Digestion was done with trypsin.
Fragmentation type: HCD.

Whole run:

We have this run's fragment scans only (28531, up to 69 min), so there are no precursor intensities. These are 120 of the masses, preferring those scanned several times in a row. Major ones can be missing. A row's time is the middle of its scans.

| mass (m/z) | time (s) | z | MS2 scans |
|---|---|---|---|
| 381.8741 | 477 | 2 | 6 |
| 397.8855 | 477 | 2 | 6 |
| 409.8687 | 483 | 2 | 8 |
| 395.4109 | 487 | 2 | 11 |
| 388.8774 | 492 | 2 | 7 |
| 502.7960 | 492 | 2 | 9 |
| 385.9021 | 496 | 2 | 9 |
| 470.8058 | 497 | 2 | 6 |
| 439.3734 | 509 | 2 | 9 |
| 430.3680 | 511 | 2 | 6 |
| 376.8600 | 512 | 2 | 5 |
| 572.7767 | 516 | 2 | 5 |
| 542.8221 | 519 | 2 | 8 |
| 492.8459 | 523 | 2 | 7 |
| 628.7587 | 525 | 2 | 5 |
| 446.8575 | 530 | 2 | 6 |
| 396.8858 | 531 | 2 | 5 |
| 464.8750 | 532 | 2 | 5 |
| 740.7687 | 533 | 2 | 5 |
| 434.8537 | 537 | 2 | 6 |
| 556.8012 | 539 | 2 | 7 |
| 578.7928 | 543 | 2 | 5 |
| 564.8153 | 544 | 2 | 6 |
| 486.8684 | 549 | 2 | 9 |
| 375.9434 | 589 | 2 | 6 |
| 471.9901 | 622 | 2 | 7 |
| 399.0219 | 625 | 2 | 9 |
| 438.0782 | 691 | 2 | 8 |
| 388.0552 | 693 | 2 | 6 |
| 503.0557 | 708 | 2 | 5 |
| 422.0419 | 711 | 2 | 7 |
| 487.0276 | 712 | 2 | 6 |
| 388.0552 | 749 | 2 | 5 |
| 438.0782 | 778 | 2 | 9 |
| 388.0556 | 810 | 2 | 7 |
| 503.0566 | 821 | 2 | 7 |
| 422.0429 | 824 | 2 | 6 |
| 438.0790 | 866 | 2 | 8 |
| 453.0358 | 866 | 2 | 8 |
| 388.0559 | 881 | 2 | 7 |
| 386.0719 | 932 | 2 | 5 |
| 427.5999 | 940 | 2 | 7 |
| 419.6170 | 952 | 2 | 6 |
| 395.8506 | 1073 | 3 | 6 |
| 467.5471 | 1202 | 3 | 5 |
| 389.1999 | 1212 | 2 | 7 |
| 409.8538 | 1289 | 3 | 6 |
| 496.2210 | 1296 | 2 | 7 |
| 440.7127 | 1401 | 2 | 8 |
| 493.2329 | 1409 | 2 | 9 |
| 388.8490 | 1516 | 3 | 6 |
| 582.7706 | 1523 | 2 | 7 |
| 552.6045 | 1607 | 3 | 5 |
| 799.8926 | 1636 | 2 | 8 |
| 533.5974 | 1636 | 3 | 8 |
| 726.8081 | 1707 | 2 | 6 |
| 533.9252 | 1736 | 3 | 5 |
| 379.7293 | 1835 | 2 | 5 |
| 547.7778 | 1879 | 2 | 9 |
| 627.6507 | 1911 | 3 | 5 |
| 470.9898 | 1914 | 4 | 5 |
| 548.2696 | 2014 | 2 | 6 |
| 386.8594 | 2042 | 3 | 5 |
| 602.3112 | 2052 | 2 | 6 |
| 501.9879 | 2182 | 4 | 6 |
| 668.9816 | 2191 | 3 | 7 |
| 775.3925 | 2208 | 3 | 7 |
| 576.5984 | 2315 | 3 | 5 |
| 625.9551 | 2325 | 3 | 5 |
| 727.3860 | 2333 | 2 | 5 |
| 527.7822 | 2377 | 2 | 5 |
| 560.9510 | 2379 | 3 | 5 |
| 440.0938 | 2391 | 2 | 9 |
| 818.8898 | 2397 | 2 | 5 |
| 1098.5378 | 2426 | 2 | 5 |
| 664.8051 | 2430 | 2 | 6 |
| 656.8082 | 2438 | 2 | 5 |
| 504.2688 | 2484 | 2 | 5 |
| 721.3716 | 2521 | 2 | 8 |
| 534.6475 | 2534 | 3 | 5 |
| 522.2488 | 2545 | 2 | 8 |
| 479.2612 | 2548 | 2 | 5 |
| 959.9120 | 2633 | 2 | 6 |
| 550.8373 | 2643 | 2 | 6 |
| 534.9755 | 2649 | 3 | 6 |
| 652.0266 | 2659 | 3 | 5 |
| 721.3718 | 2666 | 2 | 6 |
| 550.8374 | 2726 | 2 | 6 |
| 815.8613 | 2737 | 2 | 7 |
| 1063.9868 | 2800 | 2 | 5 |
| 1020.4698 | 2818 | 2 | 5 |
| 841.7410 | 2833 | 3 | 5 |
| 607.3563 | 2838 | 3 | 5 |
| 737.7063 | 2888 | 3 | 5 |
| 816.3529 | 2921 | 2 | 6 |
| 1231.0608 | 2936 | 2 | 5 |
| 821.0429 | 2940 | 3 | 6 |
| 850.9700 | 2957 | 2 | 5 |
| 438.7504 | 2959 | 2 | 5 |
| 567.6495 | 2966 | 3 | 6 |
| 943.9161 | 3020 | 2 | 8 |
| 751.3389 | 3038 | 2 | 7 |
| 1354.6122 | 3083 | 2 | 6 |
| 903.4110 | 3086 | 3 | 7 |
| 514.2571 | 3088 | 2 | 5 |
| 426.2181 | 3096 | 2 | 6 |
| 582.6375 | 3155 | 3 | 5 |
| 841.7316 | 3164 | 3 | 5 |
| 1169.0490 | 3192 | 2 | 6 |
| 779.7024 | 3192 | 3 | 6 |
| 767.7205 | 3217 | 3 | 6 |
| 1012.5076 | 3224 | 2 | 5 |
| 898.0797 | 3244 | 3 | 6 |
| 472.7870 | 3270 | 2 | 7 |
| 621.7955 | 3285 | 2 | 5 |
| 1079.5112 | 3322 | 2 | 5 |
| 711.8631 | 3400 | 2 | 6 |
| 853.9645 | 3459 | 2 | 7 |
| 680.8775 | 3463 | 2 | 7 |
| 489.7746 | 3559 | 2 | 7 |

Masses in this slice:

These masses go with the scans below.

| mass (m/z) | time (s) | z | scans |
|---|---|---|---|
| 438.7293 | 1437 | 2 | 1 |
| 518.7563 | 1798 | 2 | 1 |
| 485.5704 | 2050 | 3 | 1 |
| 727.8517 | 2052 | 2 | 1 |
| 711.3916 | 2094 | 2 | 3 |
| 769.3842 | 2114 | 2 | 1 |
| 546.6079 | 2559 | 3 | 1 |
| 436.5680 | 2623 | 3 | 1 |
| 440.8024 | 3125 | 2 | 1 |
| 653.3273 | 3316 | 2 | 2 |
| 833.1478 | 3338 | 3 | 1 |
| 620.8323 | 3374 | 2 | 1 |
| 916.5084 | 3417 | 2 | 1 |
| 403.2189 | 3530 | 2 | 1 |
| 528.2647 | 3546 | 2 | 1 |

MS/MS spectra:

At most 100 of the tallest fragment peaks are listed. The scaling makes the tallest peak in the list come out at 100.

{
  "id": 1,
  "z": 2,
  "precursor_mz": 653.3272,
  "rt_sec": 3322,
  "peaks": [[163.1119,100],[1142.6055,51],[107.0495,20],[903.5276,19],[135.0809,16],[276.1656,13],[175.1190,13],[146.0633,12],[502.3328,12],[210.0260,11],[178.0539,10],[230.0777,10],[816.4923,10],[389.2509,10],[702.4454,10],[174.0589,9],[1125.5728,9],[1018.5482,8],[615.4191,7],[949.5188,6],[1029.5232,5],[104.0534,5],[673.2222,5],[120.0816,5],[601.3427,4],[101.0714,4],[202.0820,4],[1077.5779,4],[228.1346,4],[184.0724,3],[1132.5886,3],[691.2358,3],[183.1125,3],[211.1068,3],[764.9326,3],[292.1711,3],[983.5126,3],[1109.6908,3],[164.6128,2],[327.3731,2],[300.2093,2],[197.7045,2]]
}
Assigned peaks:
m/z 104.0534: imm(M)
m/z 146.0633: a1
m/z 174.0589: b1
m/z 175.1190: y1
m/z 276.1656: y2
m/z 389.2509: y3
m/z 502.3328: y4
m/z 615.4191: y5
m/z 673.2222: b6-H2O
m/z 691.2358: b6
m/z 702.4454: y6
m/z 816.4923: y7
m/z 903.5276: y8
m/z 1018.5482: y9
m/z 1132.5886: y10
Possible peptides:
1) (+42.01)-MNDSNSLLITR 99%

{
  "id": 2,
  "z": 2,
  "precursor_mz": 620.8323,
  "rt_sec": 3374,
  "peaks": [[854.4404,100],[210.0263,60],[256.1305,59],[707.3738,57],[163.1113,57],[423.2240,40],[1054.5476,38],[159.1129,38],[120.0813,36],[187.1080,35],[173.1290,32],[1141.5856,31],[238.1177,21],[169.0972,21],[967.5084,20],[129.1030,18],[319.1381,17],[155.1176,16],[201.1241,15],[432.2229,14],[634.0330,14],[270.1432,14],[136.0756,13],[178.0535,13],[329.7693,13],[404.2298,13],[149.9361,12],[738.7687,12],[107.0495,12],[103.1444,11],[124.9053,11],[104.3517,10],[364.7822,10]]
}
Assigned peaks:
m/z 120.0813: imm(F)
m/z 129.1030: y1-H2O
m/z 159.1129: a2
m/z 169.0972: b2-H2O
m/z 173.1290: int(SL-CO)
m/z 187.1080: b2
m/z 201.1241: int(SL)
m/z 256.1305: b3-H2O
m/z 319.1381: int(FGN)
m/z 423.2240: y3
m/z 432.2229: int(LFGN)
m/z 707.3738: y6
m/z 854.4404: y7
m/z 1054.5476: y9
m/z 1141.5856: y10
Possible peptides:
1) VSSLFGNIFEK 99%

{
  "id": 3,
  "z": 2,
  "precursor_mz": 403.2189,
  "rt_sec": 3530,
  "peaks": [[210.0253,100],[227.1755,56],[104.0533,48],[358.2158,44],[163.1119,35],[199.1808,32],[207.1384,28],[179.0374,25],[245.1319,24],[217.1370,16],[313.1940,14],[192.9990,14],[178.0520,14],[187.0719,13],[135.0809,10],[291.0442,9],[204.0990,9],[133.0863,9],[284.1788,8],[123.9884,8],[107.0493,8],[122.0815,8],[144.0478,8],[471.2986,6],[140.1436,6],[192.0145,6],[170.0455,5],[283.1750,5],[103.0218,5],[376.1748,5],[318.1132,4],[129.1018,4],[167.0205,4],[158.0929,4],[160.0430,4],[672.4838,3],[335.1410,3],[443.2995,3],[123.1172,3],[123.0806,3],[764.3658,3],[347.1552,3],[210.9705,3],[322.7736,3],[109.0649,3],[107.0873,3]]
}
Assigned peaks:
m/z 104.0533: imm(M)
m/z 187.0719: y2-NH3
m/z 199.1808: a2
m/z 204.0990: y2
m/z 227.1755: b2
m/z 318.1132: y3-NH3
m/z 335.1410: y3
m/z 358.2158: b3
m/z 376.1748: int(MLM)
m/z 471.2986: b4
Possible peptides:
1) LIMLMNA 85%

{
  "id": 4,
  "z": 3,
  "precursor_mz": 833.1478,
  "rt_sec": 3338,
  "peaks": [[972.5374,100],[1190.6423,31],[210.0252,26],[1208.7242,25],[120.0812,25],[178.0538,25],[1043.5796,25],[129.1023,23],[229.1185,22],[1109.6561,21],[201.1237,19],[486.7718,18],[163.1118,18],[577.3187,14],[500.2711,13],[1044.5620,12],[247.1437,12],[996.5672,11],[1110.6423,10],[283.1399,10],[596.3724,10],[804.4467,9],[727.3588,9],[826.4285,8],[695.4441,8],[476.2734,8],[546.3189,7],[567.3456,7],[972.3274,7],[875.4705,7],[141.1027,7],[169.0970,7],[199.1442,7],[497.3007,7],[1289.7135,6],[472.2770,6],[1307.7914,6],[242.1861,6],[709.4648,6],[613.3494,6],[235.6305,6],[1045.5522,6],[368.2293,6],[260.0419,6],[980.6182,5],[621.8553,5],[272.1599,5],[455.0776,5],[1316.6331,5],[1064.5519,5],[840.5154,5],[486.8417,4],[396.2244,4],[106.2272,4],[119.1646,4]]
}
Assigned peaks:
m/z 120.0812: imm(F)
m/z 129.1023: y1-H2O
m/z 141.1027: int(AP-CO)
m/z 169.0970: int(AP)
m/z 199.1442: int(VV)
m/z 201.1237: a2
m/z 229.1185: b2
m/z 242.1861: int(LK)
m/z 247.1437: int(VF)
m/z 272.1599: int(TGI)
m/z 283.1399: int(PAN)
m/z 396.2244: int(PANI)
m/z 472.2770: a5
m/z 476.2734: y4
m/z 486.7718: y9²⁺
m/z 500.2711: b5
m/z 577.3187: y5
m/z 613.3494: b6
m/z 804.4467: y7
m/z 972.5374: y9
m/z 996.5672: b10
m/z 1043.5796: y10
m/z 1109.6561: b11
m/z 1190.6423: y11
m/z 1208.7242: b12
m/z 1289.7135: y12
m/z 1307.7914: b13
Possible peptides:
1) VETGILKPGTIVVFAPANITTEVK 99%

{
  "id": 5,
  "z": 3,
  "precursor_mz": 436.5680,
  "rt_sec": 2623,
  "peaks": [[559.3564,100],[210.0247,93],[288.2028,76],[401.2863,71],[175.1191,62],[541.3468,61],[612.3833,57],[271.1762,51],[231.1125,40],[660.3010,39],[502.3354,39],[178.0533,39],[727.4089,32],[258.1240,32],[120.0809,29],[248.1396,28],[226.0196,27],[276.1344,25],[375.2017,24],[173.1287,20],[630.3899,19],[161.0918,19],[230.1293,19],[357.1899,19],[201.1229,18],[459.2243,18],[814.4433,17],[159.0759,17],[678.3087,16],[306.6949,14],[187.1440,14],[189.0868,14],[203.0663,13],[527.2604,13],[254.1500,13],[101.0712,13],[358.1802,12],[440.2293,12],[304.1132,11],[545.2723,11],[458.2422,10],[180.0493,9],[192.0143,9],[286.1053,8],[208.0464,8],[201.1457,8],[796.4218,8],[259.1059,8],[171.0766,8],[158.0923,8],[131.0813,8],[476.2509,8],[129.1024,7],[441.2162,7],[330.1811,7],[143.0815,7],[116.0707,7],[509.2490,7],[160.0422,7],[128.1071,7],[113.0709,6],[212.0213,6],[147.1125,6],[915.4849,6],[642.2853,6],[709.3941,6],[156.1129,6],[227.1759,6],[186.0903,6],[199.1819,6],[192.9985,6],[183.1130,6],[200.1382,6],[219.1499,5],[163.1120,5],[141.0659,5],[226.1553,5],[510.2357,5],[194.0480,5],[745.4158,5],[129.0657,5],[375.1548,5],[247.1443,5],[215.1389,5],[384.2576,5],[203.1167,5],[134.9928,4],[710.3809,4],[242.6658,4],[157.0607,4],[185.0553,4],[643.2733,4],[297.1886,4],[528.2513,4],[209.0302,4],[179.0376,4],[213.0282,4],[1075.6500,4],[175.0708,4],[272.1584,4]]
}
Assigned peaks:
m/z 101.0712: a1
m/z 120.0809: imm(F)
m/z 129.0657: int(AG)
m/z 131.0813: int(GT-CO)
m/z 141.0659: int(GT-H2O)
m/z 158.0923: y1-NH3
m/z 159.0759: int(GT)
m/z 161.0918: int(TS-CO)
m/z 171.0766: int(TS-H2O)
m/z 173.1287: int(VT-CO)
m/z 175.0708: int(SD-CO)
m/z 175.1191: y1
m/z 183.1130: int(VT-H2O)
m/z 185.0553: int(SD-H2O)
m/z 187.1440: int(TI-CO)
m/z 189.0868: int(TS)
m/z 199.1819: int(II-CO)
m/z 201.1229: int(VT)
m/z 201.1457: y3²⁺
m/z 203.0663: int(SD)
m/z 215.1389: int(TI)
m/z 219.1499: int(FV-CO)
m/z 227.1759: int(II)
m/z 242.6658: y4-H2O²⁺
m/z 247.1443: int(FV)
m/z 248.1396: a2
m/z 254.1500: int(GTI-H2O)
m/z 258.1240: b2-H2O
m/z 259.1059: b2-NH3
m/z 271.1762: y2-NH3
m/z 272.1584: int(GTI)
m/z 276.1344: b2
m/z 286.1053: int(TSD-H2O)
m/z 288.2028: y2
m/z 304.1132: int(TSD)
m/z 306.6949: y6-H2O²⁺
m/z 357.1899: b3-H2O
m/z 358.1802: b3-NH3
m/z 375.2017: b3
m/z 384.2576: y3-NH3
m/z 401.2863: y3
m/z 458.2422: b4-H2O
m/z 459.2243: b4-NH3
m/z 476.2509: b4
m/z 502.3354: y4
m/z 541.3468: y5-H2O
m/z 545.2723: b5-H2O
m/z 559.3564: y5
m/z 612.3833: y6-H2O
m/z 630.3899: y6
m/z 660.3010: b6-H2O
m/z 678.3087: b6
m/z 727.4089: y7-H2O
m/z 745.4158: y7
m/z 814.4433: y8-H2O
m/z 915.4849: y9-H2O
Possible peptides:
1) QFVTSDAGTIIR 99%

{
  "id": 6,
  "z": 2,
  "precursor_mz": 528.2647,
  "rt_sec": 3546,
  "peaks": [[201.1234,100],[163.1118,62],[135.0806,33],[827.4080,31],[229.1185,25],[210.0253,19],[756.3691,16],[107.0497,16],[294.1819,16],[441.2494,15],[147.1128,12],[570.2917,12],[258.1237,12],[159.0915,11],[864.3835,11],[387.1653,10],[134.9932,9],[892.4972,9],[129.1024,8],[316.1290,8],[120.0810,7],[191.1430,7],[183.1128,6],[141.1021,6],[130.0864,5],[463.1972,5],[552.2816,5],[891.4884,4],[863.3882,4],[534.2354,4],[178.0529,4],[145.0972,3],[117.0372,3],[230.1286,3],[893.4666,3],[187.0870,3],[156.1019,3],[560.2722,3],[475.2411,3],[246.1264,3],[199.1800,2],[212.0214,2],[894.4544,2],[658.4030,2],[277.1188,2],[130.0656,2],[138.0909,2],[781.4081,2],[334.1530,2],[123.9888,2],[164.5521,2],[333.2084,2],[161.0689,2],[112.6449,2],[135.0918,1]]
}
Assigned peaks:
m/z 120.0810: imm(F)
m/z 129.1024: y1-H2O
m/z 130.0864: y1-NH3
m/z 147.1128: y1
m/z 159.0915: imm(W)
m/z 201.1234: a2
m/z 229.1185: b2
m/z 230.1286: int(AW-CO)
m/z 258.1237: int(AW)
m/z 277.1188: int(EF)
m/z 294.1819: y2
m/z 316.1290: int(WE)
m/z 387.1653: int(AWE)
m/z 441.2494: y3
m/z 463.1972: int(WEF)
m/z 534.2354: int(AWEF)
m/z 552.2816: y4-H2O
m/z 570.2917: y4
m/z 756.3691: y5
m/z 827.4080: y6
Possible peptides:
1) DLAWEFFK 99%

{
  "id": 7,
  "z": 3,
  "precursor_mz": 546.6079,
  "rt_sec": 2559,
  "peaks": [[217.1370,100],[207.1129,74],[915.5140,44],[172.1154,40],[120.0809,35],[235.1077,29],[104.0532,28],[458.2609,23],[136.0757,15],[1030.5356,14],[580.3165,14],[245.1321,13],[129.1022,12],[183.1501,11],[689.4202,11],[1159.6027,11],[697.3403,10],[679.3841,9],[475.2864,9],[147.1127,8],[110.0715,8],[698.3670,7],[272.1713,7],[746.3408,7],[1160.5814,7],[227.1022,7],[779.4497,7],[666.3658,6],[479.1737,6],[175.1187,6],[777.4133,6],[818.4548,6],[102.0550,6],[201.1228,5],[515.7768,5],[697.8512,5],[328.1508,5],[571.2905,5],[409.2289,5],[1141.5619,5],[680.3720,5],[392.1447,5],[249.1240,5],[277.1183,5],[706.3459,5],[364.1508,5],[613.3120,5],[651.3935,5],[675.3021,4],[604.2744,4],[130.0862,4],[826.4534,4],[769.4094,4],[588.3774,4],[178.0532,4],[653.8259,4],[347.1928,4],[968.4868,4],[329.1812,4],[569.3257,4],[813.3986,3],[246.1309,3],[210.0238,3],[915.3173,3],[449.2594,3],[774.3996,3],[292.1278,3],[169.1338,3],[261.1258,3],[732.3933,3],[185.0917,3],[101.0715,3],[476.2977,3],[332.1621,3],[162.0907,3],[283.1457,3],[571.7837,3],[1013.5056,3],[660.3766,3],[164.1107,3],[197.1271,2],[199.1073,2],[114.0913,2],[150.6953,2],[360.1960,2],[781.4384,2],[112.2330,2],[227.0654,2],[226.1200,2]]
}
Assigned peaks:
m/z 102.0550: imm(E)
m/z 104.0532: imm(M)
m/z 120.0809: imm(F)
m/z 129.1022: y1-H2O
m/z 130.0862: y1-NH3
m/z 147.1127: y1
m/z 199.1073: int(PE-CO)
m/z 201.1228: y2-NH3
m/z 207.1129: int(SF-CO)
m/z 217.1370: a2
m/z 227.1022: int(PE)
m/z 235.1077: int(SF)
m/z 245.1321: b2
m/z 249.1240: int(FE-CO)
m/z 277.1183: int(FE)
m/z 328.1508: int(PET)
m/z 329.1812: y3-H2O
m/z 332.1621: b3
m/z 347.1928: y3
m/z 364.1508: int(SFE)
m/z 392.1447: int(FED)
m/z 449.2594: y8-H2O²⁺
m/z 458.2609: y8²⁺
m/z 475.2864: y4
m/z 479.1737: int(SFED)
m/z 515.7768: y9²⁺
m/z 569.3257: int(PETIK)
m/z 571.2905: y10-H2O²⁺
m/z 571.7837: y10-NH3²⁺
m/z 588.3774: y5
m/z 653.8259: y11²⁺
m/z 689.4202: y6
m/z 697.3403: y12²⁺
m/z 698.3670: int(PETIKE)
m/z 746.3408: b13²⁺
m/z 818.4548: y7
m/z 915.5140: y8
m/z 1013.5056: y9-NH3
m/z 1030.5356: y9
m/z 1141.5619: y10-H2O
m/z 1159.6027: y10
Possible peptides:
1) MISFEDPETIKEAK 99%

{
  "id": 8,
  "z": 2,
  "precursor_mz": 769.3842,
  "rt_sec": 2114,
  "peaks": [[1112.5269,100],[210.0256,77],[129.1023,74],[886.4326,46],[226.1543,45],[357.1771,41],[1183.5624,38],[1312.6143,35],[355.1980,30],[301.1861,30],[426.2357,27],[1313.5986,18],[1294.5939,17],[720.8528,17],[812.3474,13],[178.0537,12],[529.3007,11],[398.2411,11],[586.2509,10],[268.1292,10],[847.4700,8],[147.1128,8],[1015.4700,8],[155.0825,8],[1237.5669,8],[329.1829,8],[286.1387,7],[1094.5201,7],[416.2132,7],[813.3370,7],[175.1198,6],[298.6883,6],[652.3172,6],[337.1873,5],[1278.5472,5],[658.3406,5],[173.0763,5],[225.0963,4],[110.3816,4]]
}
Assigned peaks:
m/z 129.1023: y1-H2O
m/z 147.1128: y1
m/z 155.0825: int(GP)
m/z 226.1543: b2
m/z 286.1387: int(LDG)
m/z 301.1861: y3
m/z 329.1829: int(KEA)
m/z 337.1873: b3-H2O
m/z 355.1980: b3
m/z 398.2411: a4
m/z 416.2132: y4
m/z 426.2357: b4
m/z 529.3007: y5
m/z 586.2509: int(PMELD)
m/z 658.3406: y6
m/z 720.8528: y13²⁺
m/z 886.4326: y8
m/z 1015.4700: y9
m/z 1094.5201: y10-H2O
m/z 1112.5269: y10
m/z 1183.5624: y11
m/z 1237.5669: b11
m/z 1294.5939: b12
m/z 1312.6143: y12
Possible peptides:
1) PKEAPEPMELDGPK 99%

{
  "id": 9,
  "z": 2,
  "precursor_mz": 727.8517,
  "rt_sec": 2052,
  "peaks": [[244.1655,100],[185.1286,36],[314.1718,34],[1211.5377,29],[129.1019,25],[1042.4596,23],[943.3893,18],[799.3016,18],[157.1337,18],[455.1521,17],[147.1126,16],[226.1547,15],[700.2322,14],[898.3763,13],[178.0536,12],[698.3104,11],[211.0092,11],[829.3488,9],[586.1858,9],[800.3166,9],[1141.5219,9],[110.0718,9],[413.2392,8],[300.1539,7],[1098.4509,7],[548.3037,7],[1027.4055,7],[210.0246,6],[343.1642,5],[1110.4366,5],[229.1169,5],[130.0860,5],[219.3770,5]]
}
Assigned peaks:
m/z 110.0718: imm(H)
m/z 129.1019: y1-H2O
m/z 130.0860: y1-NH3
m/z 147.1126: y1
m/z 157.1337: a2
m/z 185.1286: b2
m/z 226.1547: y2-H2O
m/z 229.1169: int(EV)
m/z 244.1655: y2
m/z 300.1539: int(AEV)
m/z 314.1718: b3
m/z 413.2392: b4
m/z 455.1521: int(HDSD)
m/z 698.3104: y6
m/z 829.3488: y7
m/z 943.3893: y8
m/z 1042.4596: y9
m/z 1141.5219: y10
m/z 1211.5377: b11
Possible peptides:
1) LAEVVNMHDSDPK 99%

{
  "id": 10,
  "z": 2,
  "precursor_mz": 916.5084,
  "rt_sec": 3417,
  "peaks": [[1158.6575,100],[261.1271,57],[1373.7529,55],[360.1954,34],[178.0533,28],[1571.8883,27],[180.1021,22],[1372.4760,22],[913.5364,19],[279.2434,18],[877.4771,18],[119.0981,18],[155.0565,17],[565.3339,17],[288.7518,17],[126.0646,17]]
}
Assigned peaks:
m/z 261.1271: b2
m/z 360.1954: b3
m/z 877.4771: y8
m/z 1158.6575: y11
m/z 1373.7529: y14
m/z 1571.8883: y16
Possible peptides:
1) IM(+15.99)VVGSAPLAGNVLTFAR 90%

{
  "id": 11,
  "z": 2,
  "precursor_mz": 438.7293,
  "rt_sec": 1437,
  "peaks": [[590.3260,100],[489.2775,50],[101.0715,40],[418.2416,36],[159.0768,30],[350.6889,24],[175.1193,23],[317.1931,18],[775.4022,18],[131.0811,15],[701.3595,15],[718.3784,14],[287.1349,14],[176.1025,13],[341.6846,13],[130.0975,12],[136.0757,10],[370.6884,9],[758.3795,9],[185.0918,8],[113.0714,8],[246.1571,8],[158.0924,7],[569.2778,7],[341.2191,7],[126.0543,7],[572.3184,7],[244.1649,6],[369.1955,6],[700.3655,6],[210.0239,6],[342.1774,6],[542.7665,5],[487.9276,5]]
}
Assigned peaks:
m/z 101.0715: imm(Q)
m/z 131.0811: a2
m/z 158.0924: y1-NH3
m/z 159.0768: b2
m/z 175.1193: y1
m/z 246.1571: y2
m/z 287.1349: b3
m/z 317.1931: y3
m/z 350.6889: y7-H2O²⁺
m/z 418.2416: y4
m/z 489.2775: y5
m/z 572.3184: y6-H2O
m/z 590.3260: y6
m/z 700.3655: y7-H2O
m/z 701.3595: y7-NH3
m/z 718.3784: y7
m/z 758.3795: y8-NH3
m/z 775.4022: y8
Possible peptides:
1) TGQTATAAR 99%

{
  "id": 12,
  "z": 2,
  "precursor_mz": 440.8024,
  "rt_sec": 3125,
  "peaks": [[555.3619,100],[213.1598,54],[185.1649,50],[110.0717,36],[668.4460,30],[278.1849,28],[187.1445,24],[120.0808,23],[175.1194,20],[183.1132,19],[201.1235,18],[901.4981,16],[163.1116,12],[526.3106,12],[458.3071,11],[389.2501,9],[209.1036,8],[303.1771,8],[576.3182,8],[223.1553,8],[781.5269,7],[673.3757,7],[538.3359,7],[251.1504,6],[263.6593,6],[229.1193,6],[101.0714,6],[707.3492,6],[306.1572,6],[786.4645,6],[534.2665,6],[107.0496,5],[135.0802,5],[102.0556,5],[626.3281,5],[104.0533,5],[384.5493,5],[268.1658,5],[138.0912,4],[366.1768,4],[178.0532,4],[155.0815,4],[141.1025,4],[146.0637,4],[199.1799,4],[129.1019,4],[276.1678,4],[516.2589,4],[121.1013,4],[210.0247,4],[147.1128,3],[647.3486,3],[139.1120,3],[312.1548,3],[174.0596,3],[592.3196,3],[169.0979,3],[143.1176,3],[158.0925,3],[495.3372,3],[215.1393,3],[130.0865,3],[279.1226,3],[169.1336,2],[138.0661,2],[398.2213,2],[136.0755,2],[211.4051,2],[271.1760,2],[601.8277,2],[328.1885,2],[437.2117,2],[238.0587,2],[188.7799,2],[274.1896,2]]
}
Assigned peaks:
m/z 155.0815: int(PG)
m/z 158.0925: y1-NH3
m/z 175.1194: y1
m/z 185.1649: a2
m/z 213.1598: b2
m/z 268.1658: int(LPG)
m/z 271.1760: y2-NH3
m/z 278.1849: y5²⁺
m/z 458.3071: y4
m/z 538.3359: y5-NH3
m/z 555.3619: y5
m/z 668.4460: y6
m/z 781.5269: y7
Possible peptides:
1) VLLPGILR 85%
Apparently also in the isolation window: EVTIPAHIDIFHLTR (4+, m/z 441.25): b2 229.1193, y2 276.1678, y3 389.2501, y4 526.3106, y5 673.3757, y6 786.4645

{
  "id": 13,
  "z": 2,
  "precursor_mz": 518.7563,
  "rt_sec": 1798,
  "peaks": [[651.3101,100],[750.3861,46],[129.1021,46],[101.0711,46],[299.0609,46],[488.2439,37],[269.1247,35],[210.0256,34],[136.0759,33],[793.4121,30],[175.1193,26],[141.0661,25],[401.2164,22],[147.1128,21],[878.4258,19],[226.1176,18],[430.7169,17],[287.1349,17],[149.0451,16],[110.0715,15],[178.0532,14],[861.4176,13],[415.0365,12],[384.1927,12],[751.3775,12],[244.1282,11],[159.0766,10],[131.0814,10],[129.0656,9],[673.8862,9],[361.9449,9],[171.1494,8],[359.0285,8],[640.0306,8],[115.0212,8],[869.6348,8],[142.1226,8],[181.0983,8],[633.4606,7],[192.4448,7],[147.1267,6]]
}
Assigned peaks:
m/z 101.0711: imm(Q)
m/z 131.0814: a2
m/z 136.0759: imm(Y)
m/z 141.0661: b2-H2O
m/z 159.0766: b2
m/z 175.1193: y1
m/z 269.1247: b3-H2O
m/z 287.1349: b3
m/z 384.1927: y3-NH3
m/z 401.2164: y3
m/z 430.7169: y7-H2O²⁺
m/z 488.2439: y4
m/z 651.3101: y5
m/z 750.3861: y6
m/z 861.4176: y7-NH3
m/z 878.4258: y7
Possible peptides:
1) GTQVYSPER 99%

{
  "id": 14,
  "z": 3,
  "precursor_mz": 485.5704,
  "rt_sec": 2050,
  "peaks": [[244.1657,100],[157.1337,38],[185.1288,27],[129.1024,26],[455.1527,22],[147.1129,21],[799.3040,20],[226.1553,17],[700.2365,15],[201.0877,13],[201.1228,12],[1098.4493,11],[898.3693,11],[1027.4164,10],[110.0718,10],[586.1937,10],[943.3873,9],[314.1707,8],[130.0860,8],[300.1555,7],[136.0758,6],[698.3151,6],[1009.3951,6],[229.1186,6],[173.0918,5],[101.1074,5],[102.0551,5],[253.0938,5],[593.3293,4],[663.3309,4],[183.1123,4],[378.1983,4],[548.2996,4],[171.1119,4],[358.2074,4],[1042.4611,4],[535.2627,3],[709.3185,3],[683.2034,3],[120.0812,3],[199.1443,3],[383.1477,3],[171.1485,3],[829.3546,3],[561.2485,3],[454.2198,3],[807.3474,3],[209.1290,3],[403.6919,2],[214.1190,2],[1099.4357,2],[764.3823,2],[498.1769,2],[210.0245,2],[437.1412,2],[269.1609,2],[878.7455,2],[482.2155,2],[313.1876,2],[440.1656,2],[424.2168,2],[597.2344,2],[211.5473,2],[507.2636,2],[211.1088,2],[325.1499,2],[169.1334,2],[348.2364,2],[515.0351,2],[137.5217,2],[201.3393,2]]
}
Same neutral mass as scan 9, in a different charge state and at about the same time. The peaks in common include scan 9's b2, b3, y1, y2, y6, y7, y8 and y9.
Assigned peaks:
m/z 101.1074: imm(K)
m/z 102.0551: imm(E)
m/z 110.0718: imm(H)
m/z 129.1024: y1-H2O
m/z 130.0860: y1-NH3
m/z 147.1129: y1
m/z 157.1337: a2
m/z 171.1485: int(VV-CO)
m/z 173.0918: int(AE-CO)
m/z 185.1288: b2
m/z 199.1443: int(VV)
m/z 201.0877: int(AE)
m/z 201.1228: int(EV-CO)
m/z 211.1088: int(EV-H2O)
m/z 214.1190: int(VN)
m/z 226.1553: y2-H2O
m/z 229.1186: int(EV)
m/z 244.1657: y2
m/z 253.0938: int(HD)
m/z 300.1555: int(AEV)
m/z 313.1876: int(VVN)
m/z 314.1707: b3
m/z 383.1477: int(NMH)
m/z 455.1527: int(HDSD)
m/z 482.2155: int(VNMH)
m/z 498.1769: int(NMHD)
m/z 561.2485: y5
m/z 698.3151: y6
m/z 829.3546: y7
m/z 943.3873: y8
m/z 1042.4611: y9
Possible peptides:
1) LAEVVNMHDSDPK 99%

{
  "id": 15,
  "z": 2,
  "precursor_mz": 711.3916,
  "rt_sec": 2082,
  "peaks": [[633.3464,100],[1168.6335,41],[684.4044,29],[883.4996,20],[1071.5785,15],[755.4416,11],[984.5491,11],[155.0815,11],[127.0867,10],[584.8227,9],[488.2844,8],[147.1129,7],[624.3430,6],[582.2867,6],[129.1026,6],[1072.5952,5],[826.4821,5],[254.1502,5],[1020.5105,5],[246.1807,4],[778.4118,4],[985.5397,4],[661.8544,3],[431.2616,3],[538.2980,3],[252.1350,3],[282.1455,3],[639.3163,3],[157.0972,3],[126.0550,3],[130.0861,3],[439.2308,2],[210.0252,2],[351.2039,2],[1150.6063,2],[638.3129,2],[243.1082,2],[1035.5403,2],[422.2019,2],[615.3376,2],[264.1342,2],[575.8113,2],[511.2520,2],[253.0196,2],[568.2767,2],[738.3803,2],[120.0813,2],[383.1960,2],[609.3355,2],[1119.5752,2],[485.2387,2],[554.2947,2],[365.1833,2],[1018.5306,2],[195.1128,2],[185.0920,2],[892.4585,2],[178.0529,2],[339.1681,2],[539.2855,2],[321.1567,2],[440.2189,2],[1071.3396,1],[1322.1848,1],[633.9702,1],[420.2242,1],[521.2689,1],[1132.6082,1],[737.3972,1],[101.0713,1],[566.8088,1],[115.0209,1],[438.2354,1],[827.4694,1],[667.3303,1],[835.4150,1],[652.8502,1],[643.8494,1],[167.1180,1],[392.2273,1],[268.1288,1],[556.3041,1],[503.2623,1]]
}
Assigned peaks:
m/z 101.0713: imm(Q)
m/z 127.0867: int(GP-CO)
m/z 129.1026: a2
m/z 130.0861: y1-NH3
m/z 147.1129: y1
m/z 155.0815: int(GP)
m/z 157.0972: b2
m/z 167.1180: int(PP-CO)
m/z 185.0920: int(PS)
m/z 195.1128: int(PP)
m/z 243.1082: int(GGQ)
m/z 246.1807: y2
m/z 252.1350: int(GPP)
m/z 254.1502: b3
m/z 264.1342: int(PPS-H2O)
m/z 282.1455: int(PPS)
m/z 339.1681: int(GPPS)
m/z 351.2039: b4
m/z 383.1960: int(PPST)
m/z 420.2242: b5-H2O
m/z 431.2616: y4
m/z 438.2354: b5
m/z 439.2308: int(PVGGQ)
m/z 485.2387: int(PSTGAA)
m/z 488.2844: y5
m/z 511.2520: int(PPSTGA)
m/z 521.2689: b6-H2O
m/z 538.2980: int(PVGGQV)
m/z 539.2855: b6
m/z 575.8113: y13-H2O²⁺
m/z 584.8227: y13²⁺
m/z 624.3430: y14-H2O²⁺
m/z 633.3464: y14²⁺
m/z 652.8502: y15-H2O²⁺
m/z 661.8544: y15²⁺
m/z 684.4044: y7
m/z 738.3803: b9
m/z 755.4416: y8
m/z 826.4821: y9
m/z 883.4996: y10
m/z 984.5491: y11
m/z 1071.5785: y12
m/z 1168.6335: y13
Possible peptides:
1) VGPPSTGAAPVGGQVK 99%

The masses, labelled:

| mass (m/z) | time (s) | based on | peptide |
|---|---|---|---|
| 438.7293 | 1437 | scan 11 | TGQTATAAR |
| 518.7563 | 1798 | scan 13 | GTQVYSPER |
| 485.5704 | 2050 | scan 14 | LAEVVNMHDSDPK |
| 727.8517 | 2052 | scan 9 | LAEVVNMHDSDPK |
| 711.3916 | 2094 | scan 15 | VGPPSTGAAPVGGQVK |
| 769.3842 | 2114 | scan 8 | PKEAPEPMELDGPK |
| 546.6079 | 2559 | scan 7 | MISFEDPETIKEAK |
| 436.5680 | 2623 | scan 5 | QFVTSDAGTIIR |
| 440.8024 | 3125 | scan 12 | VLLPGILR |
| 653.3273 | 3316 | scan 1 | (+42.01)-MNDSNSLLITR |
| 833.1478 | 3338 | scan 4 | VETGILKPGTIVVFAPANITTEVK |
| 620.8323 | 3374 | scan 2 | VSSLFGNIFEK |
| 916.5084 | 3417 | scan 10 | IM(+15.99)VVGSAPLAGNVLTFAR |
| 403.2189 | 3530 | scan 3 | LIMLMNA |
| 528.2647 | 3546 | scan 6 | DLAWEFFK |